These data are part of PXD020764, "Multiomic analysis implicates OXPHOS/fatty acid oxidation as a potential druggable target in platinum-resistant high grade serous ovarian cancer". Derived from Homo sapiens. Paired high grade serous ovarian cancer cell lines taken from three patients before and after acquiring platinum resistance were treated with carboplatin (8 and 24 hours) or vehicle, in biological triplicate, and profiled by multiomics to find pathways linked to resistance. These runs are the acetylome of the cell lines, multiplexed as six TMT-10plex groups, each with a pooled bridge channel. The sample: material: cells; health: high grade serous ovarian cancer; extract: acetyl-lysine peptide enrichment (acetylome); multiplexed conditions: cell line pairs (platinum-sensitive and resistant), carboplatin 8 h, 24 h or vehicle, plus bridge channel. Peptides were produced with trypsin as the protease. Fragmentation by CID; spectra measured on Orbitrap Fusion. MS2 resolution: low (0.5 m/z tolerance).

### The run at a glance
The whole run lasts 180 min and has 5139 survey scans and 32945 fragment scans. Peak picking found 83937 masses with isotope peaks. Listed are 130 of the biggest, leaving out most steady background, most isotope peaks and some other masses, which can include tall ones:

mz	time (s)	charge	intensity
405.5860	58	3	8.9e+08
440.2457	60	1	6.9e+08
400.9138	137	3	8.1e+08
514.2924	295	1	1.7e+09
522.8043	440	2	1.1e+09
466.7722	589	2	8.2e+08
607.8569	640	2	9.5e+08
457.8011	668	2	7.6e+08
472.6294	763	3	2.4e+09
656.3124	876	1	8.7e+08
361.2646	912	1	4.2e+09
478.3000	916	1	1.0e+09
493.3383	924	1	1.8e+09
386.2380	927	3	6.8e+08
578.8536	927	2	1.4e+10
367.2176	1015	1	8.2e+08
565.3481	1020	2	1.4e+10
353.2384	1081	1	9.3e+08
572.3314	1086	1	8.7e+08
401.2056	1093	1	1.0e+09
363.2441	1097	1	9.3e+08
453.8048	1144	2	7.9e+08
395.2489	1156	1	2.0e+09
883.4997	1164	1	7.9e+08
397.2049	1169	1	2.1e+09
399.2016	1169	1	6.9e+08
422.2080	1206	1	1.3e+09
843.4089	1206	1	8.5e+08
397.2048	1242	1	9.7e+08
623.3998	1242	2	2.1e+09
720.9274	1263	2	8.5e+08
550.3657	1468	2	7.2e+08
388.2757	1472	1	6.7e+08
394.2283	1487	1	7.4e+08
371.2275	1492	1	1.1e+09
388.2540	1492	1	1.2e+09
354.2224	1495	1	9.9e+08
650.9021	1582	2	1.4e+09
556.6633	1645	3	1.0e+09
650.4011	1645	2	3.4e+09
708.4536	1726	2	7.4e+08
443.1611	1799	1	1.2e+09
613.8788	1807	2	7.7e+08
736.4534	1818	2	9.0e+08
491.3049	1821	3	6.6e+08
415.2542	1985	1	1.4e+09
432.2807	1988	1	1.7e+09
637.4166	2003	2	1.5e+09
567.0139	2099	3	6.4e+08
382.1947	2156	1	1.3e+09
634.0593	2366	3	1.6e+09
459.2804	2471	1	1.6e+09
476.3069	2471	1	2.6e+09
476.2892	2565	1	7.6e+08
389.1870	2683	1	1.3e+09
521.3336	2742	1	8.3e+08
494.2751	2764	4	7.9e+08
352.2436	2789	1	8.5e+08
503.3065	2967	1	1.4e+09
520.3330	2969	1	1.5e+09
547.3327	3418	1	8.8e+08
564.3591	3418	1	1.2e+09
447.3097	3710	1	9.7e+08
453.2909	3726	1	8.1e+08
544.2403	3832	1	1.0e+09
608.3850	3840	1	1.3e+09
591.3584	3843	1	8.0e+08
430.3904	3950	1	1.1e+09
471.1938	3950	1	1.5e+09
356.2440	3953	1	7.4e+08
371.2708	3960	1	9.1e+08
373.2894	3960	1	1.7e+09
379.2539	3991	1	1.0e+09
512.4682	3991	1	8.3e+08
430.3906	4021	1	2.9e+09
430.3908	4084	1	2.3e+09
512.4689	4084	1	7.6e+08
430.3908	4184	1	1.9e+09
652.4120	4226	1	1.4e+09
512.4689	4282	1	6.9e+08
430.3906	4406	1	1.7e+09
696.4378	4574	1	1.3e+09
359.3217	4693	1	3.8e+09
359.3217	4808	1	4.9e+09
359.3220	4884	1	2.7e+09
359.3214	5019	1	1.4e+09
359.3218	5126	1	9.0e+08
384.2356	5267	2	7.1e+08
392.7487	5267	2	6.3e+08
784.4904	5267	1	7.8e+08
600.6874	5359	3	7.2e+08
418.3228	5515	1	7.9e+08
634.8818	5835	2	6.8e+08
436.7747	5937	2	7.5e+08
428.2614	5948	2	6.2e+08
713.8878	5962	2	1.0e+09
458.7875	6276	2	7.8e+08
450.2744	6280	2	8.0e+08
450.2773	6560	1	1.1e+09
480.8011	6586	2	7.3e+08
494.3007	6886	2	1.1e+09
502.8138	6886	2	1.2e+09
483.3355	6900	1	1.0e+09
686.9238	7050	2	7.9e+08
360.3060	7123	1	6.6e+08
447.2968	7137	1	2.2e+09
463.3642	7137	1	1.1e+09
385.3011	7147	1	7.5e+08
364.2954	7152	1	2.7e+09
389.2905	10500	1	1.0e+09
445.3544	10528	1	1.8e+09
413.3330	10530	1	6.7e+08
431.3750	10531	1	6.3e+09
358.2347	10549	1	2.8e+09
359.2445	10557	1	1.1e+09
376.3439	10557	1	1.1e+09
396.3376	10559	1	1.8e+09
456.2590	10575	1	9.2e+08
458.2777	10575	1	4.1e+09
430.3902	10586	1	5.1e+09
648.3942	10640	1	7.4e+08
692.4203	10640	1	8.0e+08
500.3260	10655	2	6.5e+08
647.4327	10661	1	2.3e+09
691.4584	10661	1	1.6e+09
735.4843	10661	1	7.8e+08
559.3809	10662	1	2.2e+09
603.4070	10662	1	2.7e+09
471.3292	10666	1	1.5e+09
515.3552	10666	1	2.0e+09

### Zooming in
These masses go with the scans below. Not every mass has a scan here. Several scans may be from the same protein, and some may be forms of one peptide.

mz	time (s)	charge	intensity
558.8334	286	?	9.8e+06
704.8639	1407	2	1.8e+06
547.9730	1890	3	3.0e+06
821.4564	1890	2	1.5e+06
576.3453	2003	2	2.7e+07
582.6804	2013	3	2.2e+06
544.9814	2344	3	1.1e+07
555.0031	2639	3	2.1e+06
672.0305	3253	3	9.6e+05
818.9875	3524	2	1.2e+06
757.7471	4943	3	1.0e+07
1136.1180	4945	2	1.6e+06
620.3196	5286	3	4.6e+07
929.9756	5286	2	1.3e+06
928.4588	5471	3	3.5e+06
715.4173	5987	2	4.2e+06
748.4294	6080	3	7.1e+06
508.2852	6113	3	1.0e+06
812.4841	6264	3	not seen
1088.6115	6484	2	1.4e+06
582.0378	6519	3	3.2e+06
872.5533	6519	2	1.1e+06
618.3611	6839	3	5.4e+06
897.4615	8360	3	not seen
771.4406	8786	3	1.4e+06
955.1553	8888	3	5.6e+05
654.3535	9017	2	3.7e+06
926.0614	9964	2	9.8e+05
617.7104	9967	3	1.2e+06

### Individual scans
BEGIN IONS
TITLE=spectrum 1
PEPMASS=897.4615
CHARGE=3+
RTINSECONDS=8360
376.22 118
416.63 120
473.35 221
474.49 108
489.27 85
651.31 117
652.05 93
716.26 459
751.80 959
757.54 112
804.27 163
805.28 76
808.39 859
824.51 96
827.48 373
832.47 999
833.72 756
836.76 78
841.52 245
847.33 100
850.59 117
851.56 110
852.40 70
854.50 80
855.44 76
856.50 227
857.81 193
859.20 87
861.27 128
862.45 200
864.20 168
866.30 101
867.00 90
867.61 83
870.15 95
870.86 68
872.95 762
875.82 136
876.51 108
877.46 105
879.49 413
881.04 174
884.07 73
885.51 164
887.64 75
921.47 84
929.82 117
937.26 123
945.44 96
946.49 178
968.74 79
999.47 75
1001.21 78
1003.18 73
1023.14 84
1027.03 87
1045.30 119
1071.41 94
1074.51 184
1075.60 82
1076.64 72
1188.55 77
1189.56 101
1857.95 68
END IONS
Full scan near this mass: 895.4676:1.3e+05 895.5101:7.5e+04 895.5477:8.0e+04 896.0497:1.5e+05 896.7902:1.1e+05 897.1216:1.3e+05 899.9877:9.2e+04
Interpreted peaks: no ion series assigned
Top hit: not identified

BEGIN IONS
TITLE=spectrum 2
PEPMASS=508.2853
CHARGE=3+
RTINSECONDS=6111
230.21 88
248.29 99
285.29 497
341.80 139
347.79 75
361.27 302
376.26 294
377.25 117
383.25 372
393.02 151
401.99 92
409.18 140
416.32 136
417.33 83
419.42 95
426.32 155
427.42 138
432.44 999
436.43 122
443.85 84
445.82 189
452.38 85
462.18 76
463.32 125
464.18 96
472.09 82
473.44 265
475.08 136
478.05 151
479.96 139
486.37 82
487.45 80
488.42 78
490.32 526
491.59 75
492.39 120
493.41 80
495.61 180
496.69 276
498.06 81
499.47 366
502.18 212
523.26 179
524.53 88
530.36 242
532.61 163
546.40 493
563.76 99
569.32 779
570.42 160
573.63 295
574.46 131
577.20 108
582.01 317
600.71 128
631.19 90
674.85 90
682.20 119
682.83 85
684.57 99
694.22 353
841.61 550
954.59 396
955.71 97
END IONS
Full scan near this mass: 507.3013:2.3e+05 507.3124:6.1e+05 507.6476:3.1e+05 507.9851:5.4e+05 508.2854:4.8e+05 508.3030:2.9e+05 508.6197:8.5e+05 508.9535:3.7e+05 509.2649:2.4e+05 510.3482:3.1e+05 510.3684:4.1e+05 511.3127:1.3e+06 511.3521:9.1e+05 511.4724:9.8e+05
Interpreted peaks: 361.27 (y3 +VSR) | 432.44 (y4 +A) | 569.32 (y5 +H) | 285.29 (y5^2+) | 341.80 (y6^2+ +L) | 443.85 (y8^2+ +GF) | 694.22 (b4) | 347.79 (b4^2+) | 841.61 (b5 +F) | 954.59 (b6 +L) | 478.05 (b6^2+) | 546.40 (b7^2+ +H) | 582.01 (b8^2+ +A) | 674.85 (b10^2+ +VS) | 570.42 (y5 13C) | 955.71 (b6 13C)
Top hit: [TMT6plex]-YLMGFLHAVSR (prob. 99%)

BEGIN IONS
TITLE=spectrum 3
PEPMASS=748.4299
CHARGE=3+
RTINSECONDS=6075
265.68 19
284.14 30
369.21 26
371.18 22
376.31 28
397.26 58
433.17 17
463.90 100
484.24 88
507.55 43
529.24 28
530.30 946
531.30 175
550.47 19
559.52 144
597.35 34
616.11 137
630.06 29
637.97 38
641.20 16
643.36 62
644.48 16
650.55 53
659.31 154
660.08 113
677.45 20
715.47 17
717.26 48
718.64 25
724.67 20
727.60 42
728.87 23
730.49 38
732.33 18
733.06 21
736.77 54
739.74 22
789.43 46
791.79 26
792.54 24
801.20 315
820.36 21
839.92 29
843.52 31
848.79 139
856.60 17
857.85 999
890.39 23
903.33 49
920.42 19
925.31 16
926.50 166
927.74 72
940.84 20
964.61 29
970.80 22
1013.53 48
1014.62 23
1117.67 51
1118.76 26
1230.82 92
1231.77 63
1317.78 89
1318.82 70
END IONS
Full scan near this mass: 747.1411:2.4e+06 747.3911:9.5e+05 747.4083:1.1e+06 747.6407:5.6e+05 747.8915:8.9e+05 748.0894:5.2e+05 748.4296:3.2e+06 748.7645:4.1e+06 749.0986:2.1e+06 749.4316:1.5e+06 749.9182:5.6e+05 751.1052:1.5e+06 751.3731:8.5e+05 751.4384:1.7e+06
Interpreted peaks: 376.31 (y1 +K[TMT6plex]) | 530.30 (y3 +PG) | 643.36 (y4 +I) | 926.50 (y7 +PDA) | 463.90 (y7^2+) | 1013.53 (y8 +S) | 789.43 (b5) | 890.39 (b6 +T) | 1117.67 (b8 +GK[Acetyl]) | 559.52 (b8^2+) | 1230.82 (b9 +L) | 616.11 (b9^2+) | 1317.78 (b10 +S) | 659.31 (b10^2+) | 801.20 (b13^2+ +PDA) | 857.85 (b14^2+ +I) | 848.79 (b14-18^2+ or b14-17^2+) | 531.30 (y3 13C) | 644.48 (y4 13C) | 1014.62 (y8 13C) | 1118.76 (b8 13C) | 1231.77 (b9 13C) | 1318.82 (b10 13C)
Top hit: [TMT6plex]-DIM[Oxidation]LATGK[Acetyl]LSPDAIPGK[TMT6plex] (prob. 99%)

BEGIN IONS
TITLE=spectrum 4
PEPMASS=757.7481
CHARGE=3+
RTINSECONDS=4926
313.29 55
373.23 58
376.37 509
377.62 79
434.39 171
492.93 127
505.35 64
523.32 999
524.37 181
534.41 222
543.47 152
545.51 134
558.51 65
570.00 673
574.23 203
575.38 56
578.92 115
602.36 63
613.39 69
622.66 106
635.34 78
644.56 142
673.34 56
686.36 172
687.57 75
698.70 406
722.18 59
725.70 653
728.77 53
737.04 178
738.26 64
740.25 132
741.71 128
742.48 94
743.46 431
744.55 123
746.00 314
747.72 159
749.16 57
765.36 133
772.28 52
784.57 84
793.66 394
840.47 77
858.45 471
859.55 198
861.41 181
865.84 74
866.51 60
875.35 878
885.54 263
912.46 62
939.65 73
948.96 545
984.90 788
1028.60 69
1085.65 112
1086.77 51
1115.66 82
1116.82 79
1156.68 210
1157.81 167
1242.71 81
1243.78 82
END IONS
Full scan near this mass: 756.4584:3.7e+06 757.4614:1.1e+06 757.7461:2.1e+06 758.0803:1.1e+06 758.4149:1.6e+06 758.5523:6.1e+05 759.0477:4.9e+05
Interpreted peaks: 376.37 (y1 +K[TMT6plex]) | 523.32 (y2 +F) | 686.36 (y3 +Y) | 743.46 (y4 +G) | 858.45 (y5 +D) | 1028.60 (y6 +K[Acetyl]) | 1115.66 (y7 +S) | 558.51 (y7^2+) | 644.56 (y9^2+ +TA) | 574.23 (b3 +[TMT6plex]-SEQ) | 772.28 (b5 +PT) | 885.54 (b6 +L) | 492.93 (b7^2+ +V) | 1085.65 (b8 +T) | 543.47 (b8^2+) | 1156.68 (b9 +A) | 578.92 (b9^2+) | 1243.78 (b10 +S) | 622.66 (b10^2+) | 765.36 (b12^2+ +K[Acetyl]D) | 793.66 (b13^2+ +G) | 875.35 (b14^2+ +Y) | 948.96 (b15^2+ +F) | 505.35 (y2-18) | 635.34 (y9-18^2+) | 570.00 (b9-18^2+) | 613.39 (b10-18^2+) | 784.57 (b13-18^2+) | 939.65 (b15-18^2+) | 534.41 (b8-18^2+ or y12^3+) | 524.37 (y2 13C) | 575.38 (b3 13C) | 744.55 (y4 13C) | 859.55 (y5 13C) | 1086.77 (b8 13C) | 1157.81 (b9 13C)
Top hit: [TMT6plex]-SEQPTLVTASK[Acetyl]DGYFK[TMT6plex] (prob. 99%)

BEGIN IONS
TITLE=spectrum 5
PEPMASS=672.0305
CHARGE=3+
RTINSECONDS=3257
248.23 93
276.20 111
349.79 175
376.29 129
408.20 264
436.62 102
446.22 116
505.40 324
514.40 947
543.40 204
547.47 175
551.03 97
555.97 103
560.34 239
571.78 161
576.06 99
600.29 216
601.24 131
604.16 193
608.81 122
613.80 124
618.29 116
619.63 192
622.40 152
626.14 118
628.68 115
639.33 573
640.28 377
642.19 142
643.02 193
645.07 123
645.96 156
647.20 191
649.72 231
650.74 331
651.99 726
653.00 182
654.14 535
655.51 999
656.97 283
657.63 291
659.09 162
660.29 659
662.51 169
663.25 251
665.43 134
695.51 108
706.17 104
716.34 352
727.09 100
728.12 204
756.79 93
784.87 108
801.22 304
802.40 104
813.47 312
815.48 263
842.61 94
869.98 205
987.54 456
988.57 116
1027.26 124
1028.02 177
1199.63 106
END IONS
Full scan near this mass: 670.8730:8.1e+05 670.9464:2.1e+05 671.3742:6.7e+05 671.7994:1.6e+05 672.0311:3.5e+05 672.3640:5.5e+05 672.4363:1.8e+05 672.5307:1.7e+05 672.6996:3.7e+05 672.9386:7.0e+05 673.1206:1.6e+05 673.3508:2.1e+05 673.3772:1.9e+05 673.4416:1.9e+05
Interpreted peaks: 276.20 (y2 +TR) | 446.22 (y4 +GI) | 560.34 (y5 +N) | 514.40 (y9^2+) | 571.78 (y10^2+ +D) | 1199.63 (y11 +G) | 600.29 (y11^2+) | 649.72 (y12^2+ +V) | 716.34 (b5) | 815.48 (b6 +V) | 408.20 (b6^2+) | 987.54 (b8 +GD) | 728.12 (b12^2+) | 784.87 (b13^2+ +N) | 813.47 (b14^2+ +G) | 869.98 (b15^2+ +I) | 662.51 (b11-18^2+) | 988.57 (b8 13C)
Top hit: [TMT6plex]-GTGTK[Acetyl]VGDPQELNGITR (prob. 99%)

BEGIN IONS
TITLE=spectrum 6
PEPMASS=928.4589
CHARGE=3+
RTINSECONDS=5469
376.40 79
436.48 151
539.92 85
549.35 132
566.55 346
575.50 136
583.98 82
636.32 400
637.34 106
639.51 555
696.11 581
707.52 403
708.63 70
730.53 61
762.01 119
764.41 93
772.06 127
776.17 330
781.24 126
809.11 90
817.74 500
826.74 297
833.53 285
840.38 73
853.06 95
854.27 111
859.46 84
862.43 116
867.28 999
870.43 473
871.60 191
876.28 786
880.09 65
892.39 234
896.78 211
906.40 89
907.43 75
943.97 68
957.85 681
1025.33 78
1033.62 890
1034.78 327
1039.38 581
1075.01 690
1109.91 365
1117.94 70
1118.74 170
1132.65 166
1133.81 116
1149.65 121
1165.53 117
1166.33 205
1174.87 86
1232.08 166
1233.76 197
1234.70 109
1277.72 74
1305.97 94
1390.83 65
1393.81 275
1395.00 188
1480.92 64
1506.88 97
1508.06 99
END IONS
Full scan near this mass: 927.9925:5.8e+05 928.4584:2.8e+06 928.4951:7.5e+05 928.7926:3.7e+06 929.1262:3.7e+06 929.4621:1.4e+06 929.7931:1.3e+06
Interpreted peaks: 436.48 (y3 +NFR) | 549.35 (y4 +L) | 636.32 (y5 +S) | 707.52 (y6 +A) | 870.43 (y7 +Y) | 1033.62 (y8 +Y) | 1132.65 (y9 +V) | 1233.76 (y10 +T) | 1393.81 (y11 +C[Carbamidomethyl]) | 1506.88 (y12 +L) | 1109.91 (y19^2+) | 566.55 (b3 +[TMT6plex]-HAQ) | 764.41 (b5 +PT) | 539.92 (b8^2+ +C[Carbamidomethyl]PG) | 1149.65 (b9 +A) | 575.50 (b9^2+) | 1277.72 (b10 +Q) | 639.51 (b10^2+) | 1390.83 (b11 +L) | 696.11 (b11^2+) | 776.17 (b12^2+ +C[Carbamidomethyl]) | 826.74 (b13^2+ +T) | 876.28 (b14^2+ +V) | 957.85 (b15^2+ +Y) | 1039.38 (b16^2+ +Y) | 1075.01 (b17^2+ +A) | 1174.87 (b19^2+ +SL) | 1232.08 (b20^2+ +N) | 809.11 (y13-18^2+) | 867.28 (b14-18^2+) | 817.74 (b13-18^2+ or y13^2+) | 637.34 (y5 13C) | 708.63 (y6 13C) | 871.60 (y7 13C) | 1034.78 (y8 13C) | 1133.81 (y9 13C) | 1234.70 (y10 13C) | 1395.00 (y11 13C) | 1508.06 (y12 13C)
Top hit: [TMT6plex]-HAQPTC[Carbamidomethyl]PGAQLC[Carbamidomethyl]TVYYASLNFR (prob. 99%)

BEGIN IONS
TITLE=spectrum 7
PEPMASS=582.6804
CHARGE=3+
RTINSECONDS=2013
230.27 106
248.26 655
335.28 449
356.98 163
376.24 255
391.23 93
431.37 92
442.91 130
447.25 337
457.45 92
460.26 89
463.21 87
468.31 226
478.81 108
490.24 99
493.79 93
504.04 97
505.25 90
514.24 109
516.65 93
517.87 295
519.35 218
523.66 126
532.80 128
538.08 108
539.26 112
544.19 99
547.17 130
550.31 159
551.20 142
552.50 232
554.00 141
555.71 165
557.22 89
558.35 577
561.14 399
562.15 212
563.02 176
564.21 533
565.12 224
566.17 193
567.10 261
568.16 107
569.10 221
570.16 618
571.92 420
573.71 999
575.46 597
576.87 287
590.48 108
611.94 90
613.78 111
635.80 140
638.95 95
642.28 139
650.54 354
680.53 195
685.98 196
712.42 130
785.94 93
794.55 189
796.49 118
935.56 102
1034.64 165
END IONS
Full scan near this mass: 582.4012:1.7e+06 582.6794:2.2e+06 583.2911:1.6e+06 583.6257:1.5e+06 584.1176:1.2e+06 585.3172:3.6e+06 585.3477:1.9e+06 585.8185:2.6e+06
Interpreted peaks: 376.24 (y1 +K[TMT6plex]) | 447.25 (y2 +A) | 575.46 (y3 +Q) | 712.42 (y4 +H) | 519.35 (y7^2+ +LLV) | 935.56 (b5) | 468.31 (b5^2+) | 1034.64 (b6 +V) | 517.87 (b6^2+) | 650.54 (b8^2+ +HQ) | 685.98 (b9^2+ +A) | 558.35 (y3-17) | 576.87 (precursor-18^3+)
Top hit: [TMT6plex]-RC[Carbamidomethyl]YLLVHQAK[TMT6plex] (prob. 99%)

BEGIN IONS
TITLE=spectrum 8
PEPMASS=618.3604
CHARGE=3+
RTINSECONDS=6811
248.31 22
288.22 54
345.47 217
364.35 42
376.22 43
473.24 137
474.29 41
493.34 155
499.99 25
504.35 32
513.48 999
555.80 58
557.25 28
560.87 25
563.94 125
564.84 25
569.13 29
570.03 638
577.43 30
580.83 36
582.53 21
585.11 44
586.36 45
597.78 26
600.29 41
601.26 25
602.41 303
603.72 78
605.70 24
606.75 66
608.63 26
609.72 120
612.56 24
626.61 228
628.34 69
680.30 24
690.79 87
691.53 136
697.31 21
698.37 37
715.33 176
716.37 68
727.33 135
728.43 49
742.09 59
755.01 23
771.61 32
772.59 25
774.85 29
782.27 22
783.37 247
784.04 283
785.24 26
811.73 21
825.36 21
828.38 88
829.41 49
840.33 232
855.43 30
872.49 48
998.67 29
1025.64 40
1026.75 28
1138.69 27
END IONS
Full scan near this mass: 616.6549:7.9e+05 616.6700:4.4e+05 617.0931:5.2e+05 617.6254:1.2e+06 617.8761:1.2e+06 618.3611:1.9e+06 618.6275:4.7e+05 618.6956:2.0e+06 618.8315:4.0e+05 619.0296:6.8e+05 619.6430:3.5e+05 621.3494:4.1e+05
Interpreted peaks: 288.22 (y2 +LR) | 345.47 (y3 +G) | 473.24 (y4 +Q) | 602.41 (y5 +E) | 715.33 (y6 +L) | 828.38 (y7 +L) | 998.67 (y8 +K[Acetyl]) | 499.99 (y8^2+) | 563.94 (y9^2+ +Q) | 557.25 (b3 +[TMT6plex]-TPE) | 628.34 (b4 +A) | 727.33 (b5 +V) | 855.43 (b6 +Q) | 1025.64 (b7 +K[Acetyl]) | 513.48 (b7^2+) | 1138.69 (b8 +L) | 570.03 (b8^2+) | 626.61 (b9^2+ +L) | 690.79 (b10^2+ +E) | 755.01 (b11^2+ +Q) | 783.37 (b12^2+ +G) | 840.33 (b13^2+ +L) | 698.37 (y6-17) | 474.29 (y4 13C) | 716.37 (y6 13C) | 728.43 (b5 13C) | 829.41 (y7 13C) | 1026.75 (b7 13C)
Top hit: [TMT6plex]-TPEAVQK[Acetyl]LLEQGLR (prob. 99%)

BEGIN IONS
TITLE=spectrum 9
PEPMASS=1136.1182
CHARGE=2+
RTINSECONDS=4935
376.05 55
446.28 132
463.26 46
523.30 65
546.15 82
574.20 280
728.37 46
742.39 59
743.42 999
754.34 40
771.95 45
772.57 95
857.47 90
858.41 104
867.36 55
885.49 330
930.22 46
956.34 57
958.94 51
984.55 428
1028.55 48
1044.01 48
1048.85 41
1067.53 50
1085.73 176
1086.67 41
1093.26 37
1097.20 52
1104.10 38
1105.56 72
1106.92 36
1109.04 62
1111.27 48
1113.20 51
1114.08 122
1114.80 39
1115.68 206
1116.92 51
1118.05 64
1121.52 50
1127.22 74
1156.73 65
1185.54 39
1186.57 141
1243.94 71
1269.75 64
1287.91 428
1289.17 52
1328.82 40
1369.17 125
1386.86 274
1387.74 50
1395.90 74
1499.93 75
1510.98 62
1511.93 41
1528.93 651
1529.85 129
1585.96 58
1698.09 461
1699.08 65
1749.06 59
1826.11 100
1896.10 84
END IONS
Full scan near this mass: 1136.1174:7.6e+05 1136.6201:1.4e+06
The same neutral mass as scan 4, at another charge and at about the same time. The peaks in common include scan 4's b8, b9, b10, y2, y4, y5, y6 and y7.
Interpreted peaks: 523.30 (y2 +FK[TMT6plex]) | 743.42 (y4 +GY) | 858.41 (y5 +D) | 1028.55 (y6 +K[Acetyl]) | 1115.68 (y7 +S) | 1186.57 (y8 +A) | 1287.91 (y9 +T) | 1386.86 (y10 +V) | 1499.93 (y11 +L) | 1698.09 (y13 +PT) | 1826.11 (y14 +Q) | 446.28 (b2 +[TMT6plex]-SE) | 574.20 (b3 +Q) | 772.57 (b5 +PT) | 885.49 (b6 +L) | 984.55 (b7 +V) | 1085.73 (b8 +T) | 1156.73 (b9 +A) | 1243.94 (b10 +S) | 1528.93 (b12 +K[Acetyl]D) | 1585.96 (b13 +G) | 1749.06 (b14 +Y) | 1896.10 (b15 +F) | 1269.75 (y9-18) | 754.34 (b5-18) | 1395.90 (b11-18) | 1510.98 (b12-18) | 546.15 (a3) | 857.47 (a6) | 1127.22 (precursor-18^2+) | 1086.67 (b8 13C) | 1387.74 (y10 13C) | 1529.85 (b12 13C) | 1699.08 (y13 13C)
Top hit: [TMT6plex]-SEQPTLVTASK[Acetyl]DGYFK[TMT6plex] (prob. 99%)

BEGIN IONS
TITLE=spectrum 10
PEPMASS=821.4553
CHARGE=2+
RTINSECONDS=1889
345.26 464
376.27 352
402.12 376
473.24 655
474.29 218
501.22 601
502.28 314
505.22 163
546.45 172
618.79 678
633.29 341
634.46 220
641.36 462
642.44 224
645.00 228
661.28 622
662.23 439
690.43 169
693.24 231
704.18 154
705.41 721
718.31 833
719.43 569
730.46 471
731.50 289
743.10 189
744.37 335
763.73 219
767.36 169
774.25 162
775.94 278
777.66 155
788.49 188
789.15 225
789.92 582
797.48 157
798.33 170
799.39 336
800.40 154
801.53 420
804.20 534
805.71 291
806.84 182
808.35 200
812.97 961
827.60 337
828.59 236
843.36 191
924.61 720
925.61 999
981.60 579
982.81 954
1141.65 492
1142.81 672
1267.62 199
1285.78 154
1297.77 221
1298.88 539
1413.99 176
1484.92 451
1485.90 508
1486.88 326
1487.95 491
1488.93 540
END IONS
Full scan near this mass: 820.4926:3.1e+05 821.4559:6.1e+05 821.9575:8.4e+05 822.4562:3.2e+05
Interpreted peaks: 376.27 (y1 +K[TMT6plex]) | 546.45 (y2 +K[Acetyl]) | 730.46 (y4 +PS) | 827.60 (y5 +P) | 924.61 (y6 +P) | 981.60 (y7 +G) | 1141.65 (y8 +C[Carbamidomethyl]) | 1297.77 (y10 +GV) | 345.26 (b1 +[TMT6plex]-D) | 402.12 (b2 +G) | 501.22 (b3 +V) | 661.28 (b4 +C[Carbamidomethyl]) | 718.31 (b5 +G) | 473.24 (a3) | 633.29 (y3 or a4) | 731.50 (y4 13C)
Top hit: [TMT6plex]-DGVC[Carbamidomethyl]GPPPSK[Acetyl]K[TMT6plex] (prob. 99%)

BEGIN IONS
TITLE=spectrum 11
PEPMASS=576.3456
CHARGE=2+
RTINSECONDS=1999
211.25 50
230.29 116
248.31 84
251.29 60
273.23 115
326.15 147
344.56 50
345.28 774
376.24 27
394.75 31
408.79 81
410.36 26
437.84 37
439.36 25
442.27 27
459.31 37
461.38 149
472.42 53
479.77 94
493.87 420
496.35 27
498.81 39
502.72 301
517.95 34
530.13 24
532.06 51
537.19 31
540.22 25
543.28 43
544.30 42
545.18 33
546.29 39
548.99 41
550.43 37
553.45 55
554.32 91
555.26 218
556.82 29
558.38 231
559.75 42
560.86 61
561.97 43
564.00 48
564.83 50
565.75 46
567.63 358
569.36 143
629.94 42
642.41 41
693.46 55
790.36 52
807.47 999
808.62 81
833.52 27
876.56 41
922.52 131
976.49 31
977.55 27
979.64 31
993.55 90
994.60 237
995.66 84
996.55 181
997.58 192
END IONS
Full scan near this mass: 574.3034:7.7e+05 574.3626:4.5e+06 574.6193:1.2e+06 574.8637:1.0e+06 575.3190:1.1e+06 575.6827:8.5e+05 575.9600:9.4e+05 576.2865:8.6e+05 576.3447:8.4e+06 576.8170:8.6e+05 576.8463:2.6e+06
Interpreted peaks: no ion series assigned
Top hit: unknown

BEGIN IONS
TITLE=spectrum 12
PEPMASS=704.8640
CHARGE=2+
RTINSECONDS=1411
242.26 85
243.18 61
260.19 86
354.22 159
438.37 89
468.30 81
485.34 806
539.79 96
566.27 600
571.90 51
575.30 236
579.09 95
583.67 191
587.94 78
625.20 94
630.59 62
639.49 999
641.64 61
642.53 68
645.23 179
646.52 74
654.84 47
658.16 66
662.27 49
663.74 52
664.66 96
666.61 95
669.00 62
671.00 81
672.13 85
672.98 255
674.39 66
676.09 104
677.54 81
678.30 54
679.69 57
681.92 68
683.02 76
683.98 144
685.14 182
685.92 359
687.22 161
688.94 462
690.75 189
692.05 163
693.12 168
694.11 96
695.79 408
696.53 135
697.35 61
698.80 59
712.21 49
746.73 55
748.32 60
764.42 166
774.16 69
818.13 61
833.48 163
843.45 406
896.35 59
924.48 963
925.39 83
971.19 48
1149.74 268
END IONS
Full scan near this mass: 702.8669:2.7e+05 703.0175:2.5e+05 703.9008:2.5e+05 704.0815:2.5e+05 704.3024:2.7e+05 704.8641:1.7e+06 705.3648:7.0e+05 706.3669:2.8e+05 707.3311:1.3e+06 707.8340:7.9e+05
Against scan 6, the neutral mass is about 1374.64 Da lighter. Recurring here: that scan's b3, b5, b8^2+, b9^2+ and b10^2+.
Interpreted peaks: 260.19 (y2 +QL) | 485.34 (y5 +PGA) | 645.23 (y6 +C[Carbamidomethyl]) | 843.45 (y8 +PT) | 438.37 (b2 +[TMT6plex]-HA) | 566.27 (b3 +Q) | 764.42 (b5 +PT) | 924.48 (b6 +C[Carbamidomethyl]) | 539.79 (b8^2+ +PG) | 575.30 (b9^2+ +A) | 639.49 (b10^2+ +Q) | 242.26 (y2-18) | 468.30 (y5-17) | 646.52 (b4-17) | 695.79 (precursor-18^2+) | 925.39 (b6 13C)
Top hit: [TMT6plex]-HAQPTC[Carbamidomethyl]PGAQL (prob. 99%)

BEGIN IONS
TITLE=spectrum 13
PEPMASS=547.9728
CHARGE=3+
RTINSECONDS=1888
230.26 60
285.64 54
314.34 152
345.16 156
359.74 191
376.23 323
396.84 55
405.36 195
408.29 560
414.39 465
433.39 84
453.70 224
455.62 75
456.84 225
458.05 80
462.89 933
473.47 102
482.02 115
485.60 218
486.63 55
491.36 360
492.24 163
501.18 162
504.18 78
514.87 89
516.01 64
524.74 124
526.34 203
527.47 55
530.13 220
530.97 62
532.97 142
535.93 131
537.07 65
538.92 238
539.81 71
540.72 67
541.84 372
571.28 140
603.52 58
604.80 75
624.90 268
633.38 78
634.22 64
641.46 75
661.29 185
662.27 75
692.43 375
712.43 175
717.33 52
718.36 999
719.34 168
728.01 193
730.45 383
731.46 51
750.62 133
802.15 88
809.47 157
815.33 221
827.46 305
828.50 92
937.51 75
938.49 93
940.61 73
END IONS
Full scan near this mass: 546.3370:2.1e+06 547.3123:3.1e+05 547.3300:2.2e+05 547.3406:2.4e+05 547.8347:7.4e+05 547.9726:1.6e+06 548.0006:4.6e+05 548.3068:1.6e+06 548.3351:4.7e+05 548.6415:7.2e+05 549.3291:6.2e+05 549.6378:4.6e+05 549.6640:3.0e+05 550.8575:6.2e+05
Same neutral mass as scan 10, in a different charge state and at about the same time. Recurring here: scan 10's b1, b3, b4, b5, y1, y4 and y5.
Interpreted peaks: 376.23 (y1 +K[TMT6plex]) | 633.38 (y3 +SK[Acetyl]) | 730.45 (y4 +P) | 827.46 (y5 +P) | 414.39 (y5^2+) | 462.89 (y6^2+ +P) | 491.36 (y7^2+ +G) | 571.28 (y8^2+ +C[Carbamidomethyl]) | 433.39 (y10^3+ +GV) | 345.16 (b1 +[TMT6plex]-D) | 501.18 (b3 +GV) | 661.29 (b4 +C[Carbamidomethyl]) | 718.36 (b5 +G) | 359.74 (b5^2+) | 815.33 (b6 +P) | 408.29 (b6^2+) | 456.84 (b7^2+ +P) | 712.43 (y4-18) | 809.47 (y5-18) | 405.36 (y5-18^2+) | 624.90 (b10-18^2+) | 541.84 (precursor-18^3+) | 662.27 (b4 13C) | 719.34 (b5 13C) | 731.46 (y4 13C) | 828.50 (y5 13C)
Top hit: [TMT6plex]-DGVC[Carbamidomethyl]GPPPSK[Acetyl]K[TMT6plex] (prob. 99%)

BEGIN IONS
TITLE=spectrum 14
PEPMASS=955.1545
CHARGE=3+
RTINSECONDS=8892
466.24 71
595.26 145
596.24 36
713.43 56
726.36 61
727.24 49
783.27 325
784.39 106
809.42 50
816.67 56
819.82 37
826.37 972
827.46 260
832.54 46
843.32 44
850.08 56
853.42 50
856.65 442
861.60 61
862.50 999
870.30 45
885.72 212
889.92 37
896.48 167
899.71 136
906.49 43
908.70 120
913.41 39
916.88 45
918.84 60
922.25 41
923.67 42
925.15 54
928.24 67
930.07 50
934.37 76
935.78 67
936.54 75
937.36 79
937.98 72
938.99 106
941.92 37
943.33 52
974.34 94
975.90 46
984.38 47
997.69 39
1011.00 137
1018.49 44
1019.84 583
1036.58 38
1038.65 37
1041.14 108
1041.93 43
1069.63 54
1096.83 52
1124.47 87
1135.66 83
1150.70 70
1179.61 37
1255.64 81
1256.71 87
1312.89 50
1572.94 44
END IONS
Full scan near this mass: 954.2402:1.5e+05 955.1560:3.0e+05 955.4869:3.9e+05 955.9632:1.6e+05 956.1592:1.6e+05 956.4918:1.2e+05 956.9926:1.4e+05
Interpreted peaks: 466.24 (y4) | 595.26 (y5 +E) | 726.36 (y6 +M) | 783.27 (y7 +G) | 896.48 (y8 +L) | 1019.84 (y18^2+) | 713.43 (b5) | 826.37 (b6 +I) | 923.67 (b7 +P) | 1150.70 (b9 +GK[Acetyl]) | 928.24 (b15^2+) | 1041.14 (b17^2+ +LL) | 1069.63 (b18^2+ +G) | 596.24 (y5 13C) | 784.39 (y7 13C) | 827.46 (b6 13C)
Top hit: [TMT6plex]-LSPDAIPGK[Acetyl]WTSQDSLLGMEFSGR (prob. 90%)

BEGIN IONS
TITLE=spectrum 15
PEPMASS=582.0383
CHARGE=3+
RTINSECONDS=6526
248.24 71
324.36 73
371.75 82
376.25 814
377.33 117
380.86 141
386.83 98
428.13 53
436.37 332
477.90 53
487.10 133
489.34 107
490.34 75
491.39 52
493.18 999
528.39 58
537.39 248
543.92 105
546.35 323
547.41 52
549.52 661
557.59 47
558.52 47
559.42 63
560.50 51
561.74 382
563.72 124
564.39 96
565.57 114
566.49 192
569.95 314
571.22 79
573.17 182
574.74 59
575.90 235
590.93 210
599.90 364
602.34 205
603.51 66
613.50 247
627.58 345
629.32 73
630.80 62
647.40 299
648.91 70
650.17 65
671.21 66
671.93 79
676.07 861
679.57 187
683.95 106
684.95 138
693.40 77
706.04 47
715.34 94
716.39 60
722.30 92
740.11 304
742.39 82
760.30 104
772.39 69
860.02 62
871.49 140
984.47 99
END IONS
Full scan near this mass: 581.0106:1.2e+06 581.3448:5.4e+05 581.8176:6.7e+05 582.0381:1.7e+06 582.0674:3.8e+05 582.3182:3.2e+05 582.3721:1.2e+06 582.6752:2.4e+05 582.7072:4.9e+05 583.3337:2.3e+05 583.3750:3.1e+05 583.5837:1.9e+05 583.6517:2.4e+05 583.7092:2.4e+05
Interpreted peaks: 376.25 (y1 +K[TMT6plex]) | 546.35 (y2 +K[Acetyl]) | 647.40 (y3 +T) | 324.36 (y3^2+) | 380.86 (y4^2+ +L) | 487.10 (y6^2+ +VL) | 602.34 (b4) | 772.39 (b6 +VA) | 386.83 (b6^2+) | 871.49 (b7 +V) | 436.37 (b7^2+) | 984.47 (b8 +L) | 493.18 (b8^2+) | 549.52 (b9^2+ +L) | 599.90 (b10^2+ +T) | 684.95 (b11^2+ +K[Acetyl]) | 528.39 (y2-18) | 629.32 (y3-18) | 742.39 (y4-18) | 477.90 (y6-18^2+) | 590.93 (b10-18^2+) | 676.07 (b11-18^2+) | 377.33 (y1 13C) | 547.41 (y2 13C) | 603.51 (b4 13C)
Top hit: [TMT6plex]-SEGVVAVLLTK[Acetyl]K[TMT6plex] (prob. 99%)

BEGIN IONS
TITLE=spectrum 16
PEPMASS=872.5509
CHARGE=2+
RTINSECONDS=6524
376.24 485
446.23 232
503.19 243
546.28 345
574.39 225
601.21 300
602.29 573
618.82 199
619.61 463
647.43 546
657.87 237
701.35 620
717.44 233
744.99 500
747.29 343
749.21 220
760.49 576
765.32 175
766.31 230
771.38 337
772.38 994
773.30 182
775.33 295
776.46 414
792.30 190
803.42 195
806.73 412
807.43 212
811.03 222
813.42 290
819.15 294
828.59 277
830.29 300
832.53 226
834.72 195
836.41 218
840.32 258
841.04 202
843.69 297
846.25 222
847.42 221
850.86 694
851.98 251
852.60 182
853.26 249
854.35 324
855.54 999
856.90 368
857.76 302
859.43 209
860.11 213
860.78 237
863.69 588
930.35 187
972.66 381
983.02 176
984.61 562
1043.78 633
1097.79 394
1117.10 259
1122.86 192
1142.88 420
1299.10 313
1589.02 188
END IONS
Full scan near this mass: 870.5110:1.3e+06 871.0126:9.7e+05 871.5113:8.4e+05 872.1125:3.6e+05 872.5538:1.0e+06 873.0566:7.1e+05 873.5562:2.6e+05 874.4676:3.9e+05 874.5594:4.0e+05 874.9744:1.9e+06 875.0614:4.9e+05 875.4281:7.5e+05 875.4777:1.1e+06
Same neutral mass as scan 15, at another charge and at about the same time. Shared peaks include scan 15's b4, b6, b8, y1, y2 and y3.
Interpreted peaks: 376.24 (y1 +K[TMT6plex]) | 546.28 (y2 +K[Acetyl]) | 647.43 (y3 +T) | 760.49 (y4 +L) | 972.66 (y6 +VL) | 1043.78 (y7 +A) | 1142.88 (y8 +V) | 1299.10 (y10 +GV) | 446.23 (b2 +[TMT6plex]-SE) | 503.19 (b3 +G) | 602.29 (b4 +V) | 701.35 (b5 +V) | 772.38 (b6 +A) | 984.61 (b8 +VL) | 1097.79 (b9 +L) | 574.39 (a4) | 863.69 (precursor-18^2+) | 773.30 (b6 13C)
Top hit: [TMT6plex]-SEGVVAVLLTK[Acetyl]K[TMT6plex] (prob. 99%)

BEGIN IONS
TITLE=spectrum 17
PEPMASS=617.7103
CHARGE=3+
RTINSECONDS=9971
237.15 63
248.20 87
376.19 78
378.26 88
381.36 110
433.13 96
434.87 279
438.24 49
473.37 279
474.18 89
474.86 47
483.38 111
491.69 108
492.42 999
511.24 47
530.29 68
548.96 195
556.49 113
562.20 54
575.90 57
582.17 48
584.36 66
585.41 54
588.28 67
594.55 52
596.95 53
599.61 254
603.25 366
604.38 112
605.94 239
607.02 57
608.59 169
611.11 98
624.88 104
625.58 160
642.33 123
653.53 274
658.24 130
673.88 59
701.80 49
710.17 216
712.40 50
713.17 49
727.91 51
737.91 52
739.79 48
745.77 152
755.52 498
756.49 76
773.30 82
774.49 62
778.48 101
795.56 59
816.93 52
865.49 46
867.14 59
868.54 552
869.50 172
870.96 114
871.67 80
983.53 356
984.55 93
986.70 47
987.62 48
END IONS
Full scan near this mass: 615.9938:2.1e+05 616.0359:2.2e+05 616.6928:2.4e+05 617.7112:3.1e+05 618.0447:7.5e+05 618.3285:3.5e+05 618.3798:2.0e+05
Interpreted peaks: 433.13 (y3 +EER) | 603.25 (y5 +GL) | 773.30 (y6 +K[Acetyl]) | 983.53 (y8 +PL) | 492.42 (y8^2+) | 548.96 (y9^2+ +L) | 642.33 (b4) | 755.52 (b5 +L) | 868.54 (b6 +L) | 624.88 (b9^2+ +PLK[Acetyl]) | 653.53 (b10^2+ +G) | 710.17 (b11^2+ +L) | 434.87 (y7-18^2+ or b6^2+) | 483.38 (b7^2+ or y8-18^2+) | 604.38 (y5 13C) | 756.49 (b5 13C) | 869.50 (b6 13C) | 984.55 (y8 13C)
Top hit: [TMT6plex]-VLEALLPLK[Acetyl]GLEER (prob. 99%)

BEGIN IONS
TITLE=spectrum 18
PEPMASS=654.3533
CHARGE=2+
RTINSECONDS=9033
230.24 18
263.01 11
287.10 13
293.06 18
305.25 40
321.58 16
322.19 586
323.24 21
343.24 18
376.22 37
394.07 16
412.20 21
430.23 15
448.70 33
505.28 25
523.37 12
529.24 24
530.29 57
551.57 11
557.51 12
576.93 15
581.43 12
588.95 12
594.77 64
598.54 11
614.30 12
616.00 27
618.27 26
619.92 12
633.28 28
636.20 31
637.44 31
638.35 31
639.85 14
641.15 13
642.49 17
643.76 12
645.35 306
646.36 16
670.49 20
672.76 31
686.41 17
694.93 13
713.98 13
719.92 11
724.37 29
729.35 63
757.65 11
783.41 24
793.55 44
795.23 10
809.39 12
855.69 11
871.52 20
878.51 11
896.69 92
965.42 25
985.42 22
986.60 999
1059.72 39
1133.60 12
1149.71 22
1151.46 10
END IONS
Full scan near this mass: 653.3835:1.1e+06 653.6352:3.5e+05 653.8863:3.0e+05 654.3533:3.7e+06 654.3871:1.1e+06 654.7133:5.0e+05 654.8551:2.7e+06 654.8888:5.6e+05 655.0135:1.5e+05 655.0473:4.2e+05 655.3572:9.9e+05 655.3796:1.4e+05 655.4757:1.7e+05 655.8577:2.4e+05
Interpreted peaks: 322.19 (y2 +FR) | 965.42 (y7) | 724.37 (b4) | 986.60 (b6 +FD) | 305.25 (y2-17) | 412.20 (b2-18) | 645.35 (precursor-18^2+)
Top hit: [TMT6plex]-LSFFFDFR (prob. 99%)

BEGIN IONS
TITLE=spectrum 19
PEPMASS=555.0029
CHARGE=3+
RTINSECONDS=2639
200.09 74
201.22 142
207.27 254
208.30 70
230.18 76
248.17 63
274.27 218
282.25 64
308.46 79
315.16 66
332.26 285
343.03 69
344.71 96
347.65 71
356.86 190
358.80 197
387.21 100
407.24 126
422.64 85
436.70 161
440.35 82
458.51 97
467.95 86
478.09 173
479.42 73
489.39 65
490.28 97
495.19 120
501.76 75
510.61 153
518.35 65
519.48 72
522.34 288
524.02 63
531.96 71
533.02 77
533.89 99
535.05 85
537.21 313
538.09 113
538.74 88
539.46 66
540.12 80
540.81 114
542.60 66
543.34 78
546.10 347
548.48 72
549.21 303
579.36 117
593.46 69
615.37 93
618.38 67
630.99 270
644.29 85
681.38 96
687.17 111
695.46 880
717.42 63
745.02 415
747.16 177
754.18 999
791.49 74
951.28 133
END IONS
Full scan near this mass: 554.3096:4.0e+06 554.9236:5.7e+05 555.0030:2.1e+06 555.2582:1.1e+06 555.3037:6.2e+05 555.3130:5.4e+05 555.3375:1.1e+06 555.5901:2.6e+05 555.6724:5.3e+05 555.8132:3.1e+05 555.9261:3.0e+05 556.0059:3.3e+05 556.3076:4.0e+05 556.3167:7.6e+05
Interpreted peaks: 274.27 (y2 +VR) | 644.29 (y5 +AK[Acetyl]E) | 791.49 (y6 +F) | 538.74 (y9^2+ +EGV) | 358.80 (b2^2+ +[TMT6plex]-K[TMT6plex]E) | 510.61 (b5^2+ +GVF) | 546.10 (b6^2+ +A) | 630.99 (b7^2+ +K[Acetyl]) | 695.46 (b8^2+ +E) | 745.02 (b9^2+ +V) | 387.21 (b3^2+ or y6-18^2+) | 436.70 (b4^2+ or y7-18^2+) | 537.21 (b6-18^2+ or b6-17^2+) | 549.21 (precursor-18^3+)
Top hit: [TMT6plex]-K[TMT6plex]EGVFAK[Acetyl]EVR (prob. 99%)

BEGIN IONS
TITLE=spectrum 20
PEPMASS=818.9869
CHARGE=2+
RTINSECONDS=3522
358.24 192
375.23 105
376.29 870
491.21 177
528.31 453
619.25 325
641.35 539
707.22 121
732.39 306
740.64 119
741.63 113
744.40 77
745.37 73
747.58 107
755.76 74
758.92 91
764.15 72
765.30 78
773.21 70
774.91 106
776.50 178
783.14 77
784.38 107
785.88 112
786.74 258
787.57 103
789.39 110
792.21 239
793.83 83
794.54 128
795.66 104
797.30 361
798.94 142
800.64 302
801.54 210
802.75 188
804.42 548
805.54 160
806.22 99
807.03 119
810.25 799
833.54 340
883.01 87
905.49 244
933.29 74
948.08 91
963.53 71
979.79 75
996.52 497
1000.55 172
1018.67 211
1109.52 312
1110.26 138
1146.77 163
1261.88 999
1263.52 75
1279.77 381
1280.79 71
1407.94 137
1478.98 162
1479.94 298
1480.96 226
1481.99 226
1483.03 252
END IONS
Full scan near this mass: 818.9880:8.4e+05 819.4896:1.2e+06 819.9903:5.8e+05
Interpreted peaks: 376.29 (y1 +K[TMT6plex]) | 491.21 (y2 +D) | 619.25 (y3 +Q) | 732.39 (y4 +L) | 833.54 (y5 +T) | 996.52 (y6 +Y) | 1109.52 (y7 +L) | 1279.77 (y8 +K[Acetyl]) | 358.24 (b1 +[TMT6plex]-Q) | 528.31 (b2 +K[Acetyl]) | 641.35 (b3 +L) | 804.42 (b4 +Y) | 905.49 (b5 +T) | 1018.67 (b6 +L) | 1146.77 (b7 +Q) | 1000.55 (b6-18) | 776.50 (a4) | 810.25 (precursor-18^2+) | 805.54 (b4 13C) | 1280.79 (y8 13C)
Top hit: [TMT6plex]-QK[Acetyl]LYTLQDK[TMT6plex] (prob. 99%)

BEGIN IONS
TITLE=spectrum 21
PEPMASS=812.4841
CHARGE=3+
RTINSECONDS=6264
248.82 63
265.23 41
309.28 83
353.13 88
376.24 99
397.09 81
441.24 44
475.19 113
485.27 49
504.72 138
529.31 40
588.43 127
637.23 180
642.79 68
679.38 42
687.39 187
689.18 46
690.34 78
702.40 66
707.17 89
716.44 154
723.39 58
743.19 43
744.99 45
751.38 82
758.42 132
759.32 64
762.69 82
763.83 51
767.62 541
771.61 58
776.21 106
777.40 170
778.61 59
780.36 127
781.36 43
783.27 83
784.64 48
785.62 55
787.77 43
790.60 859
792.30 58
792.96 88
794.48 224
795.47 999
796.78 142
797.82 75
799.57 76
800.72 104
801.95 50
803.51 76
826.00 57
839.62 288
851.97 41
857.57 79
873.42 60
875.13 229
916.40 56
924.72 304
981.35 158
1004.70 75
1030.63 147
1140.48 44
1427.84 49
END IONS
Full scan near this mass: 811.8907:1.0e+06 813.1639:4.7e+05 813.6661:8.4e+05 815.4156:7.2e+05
Interpreted peaks: 376.24 (y1 +K[TMT6plex]) | 475.19 (y2 +V) | 588.43 (y3 +L) | 687.39 (y4 +V) | 758.42 (y5 +A) | 857.57 (y6 +V) | 1004.70 (y7 +F) | 873.42 (y14^2+) | 690.34 (b4) | 642.79 (b10^2+) | 716.44 (b11^2+ +F) | 839.62 (b13^2+ +FV) | 875.13 (b14^2+ +A) | 924.72 (b15^2+ +V) | 1030.63 (b17^2+ +LV) | 981.35 (b16^2+ or y16-18^2+) | 759.32 (y5 13C)
Top hit: [TMT6plex]-ILPHHQNTGGFFVAVLVK[TMT6plex] (prob. 99%)

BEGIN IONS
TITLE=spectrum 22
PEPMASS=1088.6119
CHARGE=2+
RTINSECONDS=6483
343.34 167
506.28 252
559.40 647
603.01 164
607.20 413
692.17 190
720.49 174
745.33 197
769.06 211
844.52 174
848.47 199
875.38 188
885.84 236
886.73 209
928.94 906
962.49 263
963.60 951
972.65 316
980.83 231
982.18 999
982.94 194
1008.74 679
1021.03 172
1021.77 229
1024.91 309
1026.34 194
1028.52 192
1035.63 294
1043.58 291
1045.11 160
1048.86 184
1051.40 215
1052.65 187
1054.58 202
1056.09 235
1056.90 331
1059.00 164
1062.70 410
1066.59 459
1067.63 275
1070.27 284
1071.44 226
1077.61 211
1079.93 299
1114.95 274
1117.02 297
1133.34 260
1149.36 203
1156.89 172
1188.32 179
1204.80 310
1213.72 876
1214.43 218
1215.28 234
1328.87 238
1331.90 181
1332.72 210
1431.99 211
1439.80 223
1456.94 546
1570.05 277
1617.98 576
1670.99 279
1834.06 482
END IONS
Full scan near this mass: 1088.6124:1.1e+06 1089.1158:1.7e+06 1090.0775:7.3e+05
Interpreted peaks: 559.40 (y5) | 844.52 (y8 +VAD) | 972.65 (y9 +Q) | 1043.58 (y10 +A) | 1213.72 (y11 +K[Acetyl]) | 1328.87 (y12 +D) | 1456.94 (y13 +Q) | 1570.05 (y14 +L) | 1670.99 (y15 +T) | 1834.06 (y16 +Y) | 343.34 (b1 +[TMT6plex]-L) | 506.28 (b2 +Y) | 720.49 (b4 +TL) | 848.47 (b5 +Q) | 963.60 (b6 +D) | 1204.80 (b8 +K[Acetyl]A) | 603.01 (b8^2+) | 1332.72 (b9 +Q) | 1431.99 (b10 +V) | 1617.98 (b12 +AD) | 1439.80 (y13-17) | 1079.93 (precursor-18^2+)
Top hit: [TMT6plex]-LYTLQDK[Acetyl]AQVADVVVSR (prob. 99%)

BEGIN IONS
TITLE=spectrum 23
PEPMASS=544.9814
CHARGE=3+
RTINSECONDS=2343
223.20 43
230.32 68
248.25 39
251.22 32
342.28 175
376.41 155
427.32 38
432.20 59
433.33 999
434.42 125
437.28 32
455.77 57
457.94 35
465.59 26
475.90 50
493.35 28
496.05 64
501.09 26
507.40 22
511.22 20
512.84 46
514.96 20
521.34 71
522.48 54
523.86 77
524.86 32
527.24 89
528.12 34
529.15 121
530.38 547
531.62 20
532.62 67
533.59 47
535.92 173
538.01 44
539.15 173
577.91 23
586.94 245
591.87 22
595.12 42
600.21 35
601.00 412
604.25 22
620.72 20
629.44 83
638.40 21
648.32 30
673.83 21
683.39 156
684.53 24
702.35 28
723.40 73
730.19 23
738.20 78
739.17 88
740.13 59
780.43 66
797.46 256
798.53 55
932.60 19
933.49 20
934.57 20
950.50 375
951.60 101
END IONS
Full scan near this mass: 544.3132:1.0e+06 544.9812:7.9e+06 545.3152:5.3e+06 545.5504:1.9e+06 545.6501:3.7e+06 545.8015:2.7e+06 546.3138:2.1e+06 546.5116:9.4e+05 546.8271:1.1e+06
Interpreted peaks: 376.41 (y1 +K[TMT6plex]) | 433.33 (y2 +G) | 683.39 (y4 +HI) | 342.28 (y4^2+) | 427.32 (y5^2+ +K[Acetyl]) | 455.77 (y6^2+ +G) | 723.40 (b4) | 780.43 (b5 +G) | 950.50 (b6 +K[Acetyl]) | 475.90 (b6^2+) | 601.00 (b8^2+ +HI) | 629.44 (b9^2+ +G) | 932.60 (b6-18) | 539.15 (precursor-18^3+) | 434.42 (y2 13C) | 684.53 (y4 13C) | 951.60 (b6 13C)
Top hit: [TMT6plex]-YMAQGK[Acetyl]HIGK[TMT6plex] (prob. 99%)

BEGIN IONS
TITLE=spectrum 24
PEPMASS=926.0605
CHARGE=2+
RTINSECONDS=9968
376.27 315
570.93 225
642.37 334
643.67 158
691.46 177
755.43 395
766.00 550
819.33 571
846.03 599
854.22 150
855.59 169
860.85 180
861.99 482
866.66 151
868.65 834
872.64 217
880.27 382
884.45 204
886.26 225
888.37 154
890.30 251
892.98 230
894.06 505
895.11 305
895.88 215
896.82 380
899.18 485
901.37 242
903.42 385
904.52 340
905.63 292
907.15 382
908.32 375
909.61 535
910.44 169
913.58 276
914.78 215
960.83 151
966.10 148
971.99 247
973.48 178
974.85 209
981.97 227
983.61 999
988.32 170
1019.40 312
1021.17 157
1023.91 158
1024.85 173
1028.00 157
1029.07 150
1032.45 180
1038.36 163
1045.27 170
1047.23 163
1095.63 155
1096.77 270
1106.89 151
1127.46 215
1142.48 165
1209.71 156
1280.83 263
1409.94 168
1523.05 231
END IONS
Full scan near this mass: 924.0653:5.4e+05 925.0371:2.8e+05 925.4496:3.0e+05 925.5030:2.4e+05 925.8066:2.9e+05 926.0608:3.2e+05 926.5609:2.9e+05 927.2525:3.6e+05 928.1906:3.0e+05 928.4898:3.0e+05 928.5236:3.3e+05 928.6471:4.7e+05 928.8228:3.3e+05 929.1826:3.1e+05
The same neutral mass as scan 17, at another charge and at about the same time. The peaks in common include that scan's b4, b5, b6 and y8.
Interpreted peaks: 983.61 (y8) | 1096.77 (y9 +L) | 1209.71 (y10 +L) | 1280.83 (y11 +A) | 1409.94 (y12 +E) | 1523.05 (y13 +L) | 642.37 (b4) | 755.43 (b5 +L) | 868.65 (b6 +L)
Top hit: [TMT6plex]-VLEALLPLK[Acetyl]GLEER (prob. 99%)

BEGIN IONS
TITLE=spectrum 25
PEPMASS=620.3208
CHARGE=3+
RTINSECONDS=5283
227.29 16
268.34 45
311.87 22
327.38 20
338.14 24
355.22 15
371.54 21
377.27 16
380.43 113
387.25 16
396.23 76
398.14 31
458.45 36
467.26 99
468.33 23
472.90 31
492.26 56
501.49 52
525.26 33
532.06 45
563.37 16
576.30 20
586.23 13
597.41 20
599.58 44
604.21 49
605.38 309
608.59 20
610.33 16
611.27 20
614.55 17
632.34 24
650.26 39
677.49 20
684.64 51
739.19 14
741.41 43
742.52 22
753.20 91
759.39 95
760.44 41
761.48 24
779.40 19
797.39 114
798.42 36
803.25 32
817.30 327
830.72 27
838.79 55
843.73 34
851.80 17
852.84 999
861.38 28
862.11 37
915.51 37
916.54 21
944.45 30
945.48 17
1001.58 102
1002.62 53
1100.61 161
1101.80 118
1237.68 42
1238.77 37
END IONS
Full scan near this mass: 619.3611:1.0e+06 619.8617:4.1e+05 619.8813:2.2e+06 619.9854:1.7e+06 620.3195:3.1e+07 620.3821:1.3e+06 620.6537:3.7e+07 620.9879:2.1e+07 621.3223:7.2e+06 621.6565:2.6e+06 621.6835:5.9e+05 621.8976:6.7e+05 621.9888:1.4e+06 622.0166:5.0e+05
Interpreted peaks: 355.22 (y3 +QAH) | 525.26 (y4 +K[Acetyl]) | 311.87 (y5^2+ +P) | 759.39 (y6 +H) | 380.43 (y6^2+) | 915.51 (y8 +GV) | 458.45 (y8^2+) | 605.38 (y10^2+ +FF) | 377.27 (b1 +[TMT6plex]-F) | 492.26 (b2 +D) | 650.26 (b4 +AS) | 797.39 (b5 +F) | 944.45 (b6 +F) | 1001.58 (b7 +G) | 501.49 (b7^2+) | 1100.61 (b8 +V) | 1237.68 (b9 +H) | 753.20 (b11^2+ +PK[Acetyl]) | 817.30 (b12^2+ +Q) | 852.84 (b13^2+ +A) | 338.14 (y3-17) | 741.41 (y6-18) | 632.34 (b4-18) | 742.52 (y6-18 13C) | 760.44 (y6 13C) | 798.42 (b5 13C) | 916.54 (y8 13C) | 945.48 (b6 13C) | 1002.62 (b7 13C) | 1101.80 (b8 13C) | 1238.77 (b9 13C)
Top hit: [TMT6plex]-FDASFFGVHPK[Acetyl]QAH (prob. 99%)

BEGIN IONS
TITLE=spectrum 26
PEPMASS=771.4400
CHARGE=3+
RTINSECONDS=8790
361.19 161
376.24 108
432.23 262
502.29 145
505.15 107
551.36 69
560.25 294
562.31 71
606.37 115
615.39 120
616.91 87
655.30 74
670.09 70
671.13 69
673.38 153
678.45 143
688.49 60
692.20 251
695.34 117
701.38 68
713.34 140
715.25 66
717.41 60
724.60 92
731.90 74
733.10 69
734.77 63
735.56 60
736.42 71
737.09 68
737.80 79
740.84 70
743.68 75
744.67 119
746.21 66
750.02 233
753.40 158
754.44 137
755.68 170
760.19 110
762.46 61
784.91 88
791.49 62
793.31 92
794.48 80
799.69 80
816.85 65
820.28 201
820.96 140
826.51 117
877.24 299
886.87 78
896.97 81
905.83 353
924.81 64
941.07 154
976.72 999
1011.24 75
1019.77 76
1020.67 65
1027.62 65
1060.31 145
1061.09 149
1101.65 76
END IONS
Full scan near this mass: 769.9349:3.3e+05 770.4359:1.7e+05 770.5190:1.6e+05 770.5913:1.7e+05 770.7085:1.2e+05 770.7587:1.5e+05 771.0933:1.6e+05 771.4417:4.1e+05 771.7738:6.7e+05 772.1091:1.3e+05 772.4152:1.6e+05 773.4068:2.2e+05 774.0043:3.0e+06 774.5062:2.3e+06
Interpreted peaks: 361.19 (y3 +SVR) | 432.23 (y4 +A) | 560.25 (y5 +Q) | 673.38 (y6 +L) | 1101.65 (y9 +EEK[Acetyl]) | 551.36 (y9^2+) | 713.34 (b5) | 826.51 (b6 +L) | 1027.62 (b8 +NS) | 606.37 (b10^2+ +LA) | 820.96 (b13^2+ +EEK[Acetyl]) | 877.24 (b14^2+ +L) | 941.07 (b15^2+ +Q) | 976.72 (b16^2+ +A) | 655.30 (y6-18) | 695.34 (b5-18)
Top hit: [TMT6plex]-GVDLVLNSLAEEK[Acetyl]LQASVR (prob. 99%)

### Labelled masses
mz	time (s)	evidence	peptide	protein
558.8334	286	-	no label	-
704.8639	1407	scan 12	[TMT6plex]-HAQPTC[Carbamidomethyl]PGAQL	FASN
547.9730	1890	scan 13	[TMT6plex]-DGVC[Carbamidomethyl]GPPPSK[Acetyl]K[TMT6plex]	NSUN2
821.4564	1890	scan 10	[TMT6plex]-DGVC[Carbamidomethyl]GPPPSK[Acetyl]K[TMT6plex]	NSUN2
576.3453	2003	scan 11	no label	-
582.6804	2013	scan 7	[TMT6plex]-RC[Carbamidomethyl]YLLVHQAK[TMT6plex]	NSUN2
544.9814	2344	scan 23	[TMT6plex]-YMAQGK[Acetyl]HIGK[TMT6plex]	FASN
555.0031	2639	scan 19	[TMT6plex]-K[TMT6plex]EGVFAK[Acetyl]EVR	FASN
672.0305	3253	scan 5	[TMT6plex]-GTGTK[Acetyl]VGDPQELNGITR	FASN
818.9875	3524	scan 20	[TMT6plex]-QK[Acetyl]LYTLQDK[TMT6plex]	FASN
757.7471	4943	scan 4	[TMT6plex]-SEQPTLVTASK[Acetyl]DGYFK[TMT6plex]	WDR75
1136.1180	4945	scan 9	[TMT6plex]-SEQPTLVTASK[Acetyl]DGYFK[TMT6plex]	WDR75
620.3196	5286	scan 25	[TMT6plex]-FDASFFGVHPK[Acetyl]QAH	FASN
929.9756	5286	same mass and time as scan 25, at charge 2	[TMT6plex]-FDASFFGVHPK[Acetyl]QAH	FASN
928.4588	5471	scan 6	[TMT6plex]-HAQPTC[Carbamidomethyl]PGAQLC[Carbamidomethyl]TVYYASLNFR	FASN
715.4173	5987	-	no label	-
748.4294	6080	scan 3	[TMT6plex]-DIM[Oxidation]LATGK[Acetyl]LSPDAIPGK[TMT6plex]	FASN
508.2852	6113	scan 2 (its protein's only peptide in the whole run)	[TMT6plex]-YLMGFLHAVSR	ARHGAP8 (rests on one peptide)
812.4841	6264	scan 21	[TMT6plex]-ILPHHQNTGGFFVAVLVK[TMT6plex]	NSUN2
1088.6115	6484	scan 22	[TMT6plex]-LYTLQDK[Acetyl]AQVADVVVSR	FASN
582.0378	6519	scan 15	[TMT6plex]-SEGVVAVLLTK[Acetyl]K[TMT6plex]	FASN
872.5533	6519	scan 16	[TMT6plex]-SEGVVAVLLTK[Acetyl]K[TMT6plex]	FASN
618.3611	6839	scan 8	[TMT6plex]-TPEAVQK[Acetyl]LLEQGLR	FASN
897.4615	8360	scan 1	no label	-
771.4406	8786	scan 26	[TMT6plex]-GVDLVLNSLAEEK[Acetyl]LQASVR	FASN
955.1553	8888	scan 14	[TMT6plex]-LSPDAIPGK[Acetyl]WTSQDSLLGMEFSGR	FASN
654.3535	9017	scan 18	[TMT6plex]-LSFFFDFR	FASN
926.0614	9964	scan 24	[TMT6plex]-VLEALLPLK[Acetyl]GLEER	FASN
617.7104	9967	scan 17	[TMT6plex]-VLEALLPLK[Acetyl]GLEER	FASN

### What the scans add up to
- Scans 3, 5, 6, 8, 12, 14, 15, 16, 17, 18, 19, 20, 22, 23, 24, 25 and 26: 15 peptides of Fatty acid synthase (FASN, P49327). These scans cover residues 60-73, 144-151, 225-236, 294-310, 430-443, 667-676, 1064-1082, 1553-1606, 1740-1758, 1842-1851 and 2383-2396 of its 2511 residues.
- Scans 7, 10, 13 and 21: 3 peptides of RNA cytosine C(5)-methyltransferase NSUN2 (NSUN2, Q08J23). These scans cover residues 220-229, 412-429 and 499-509 of its 767 residues.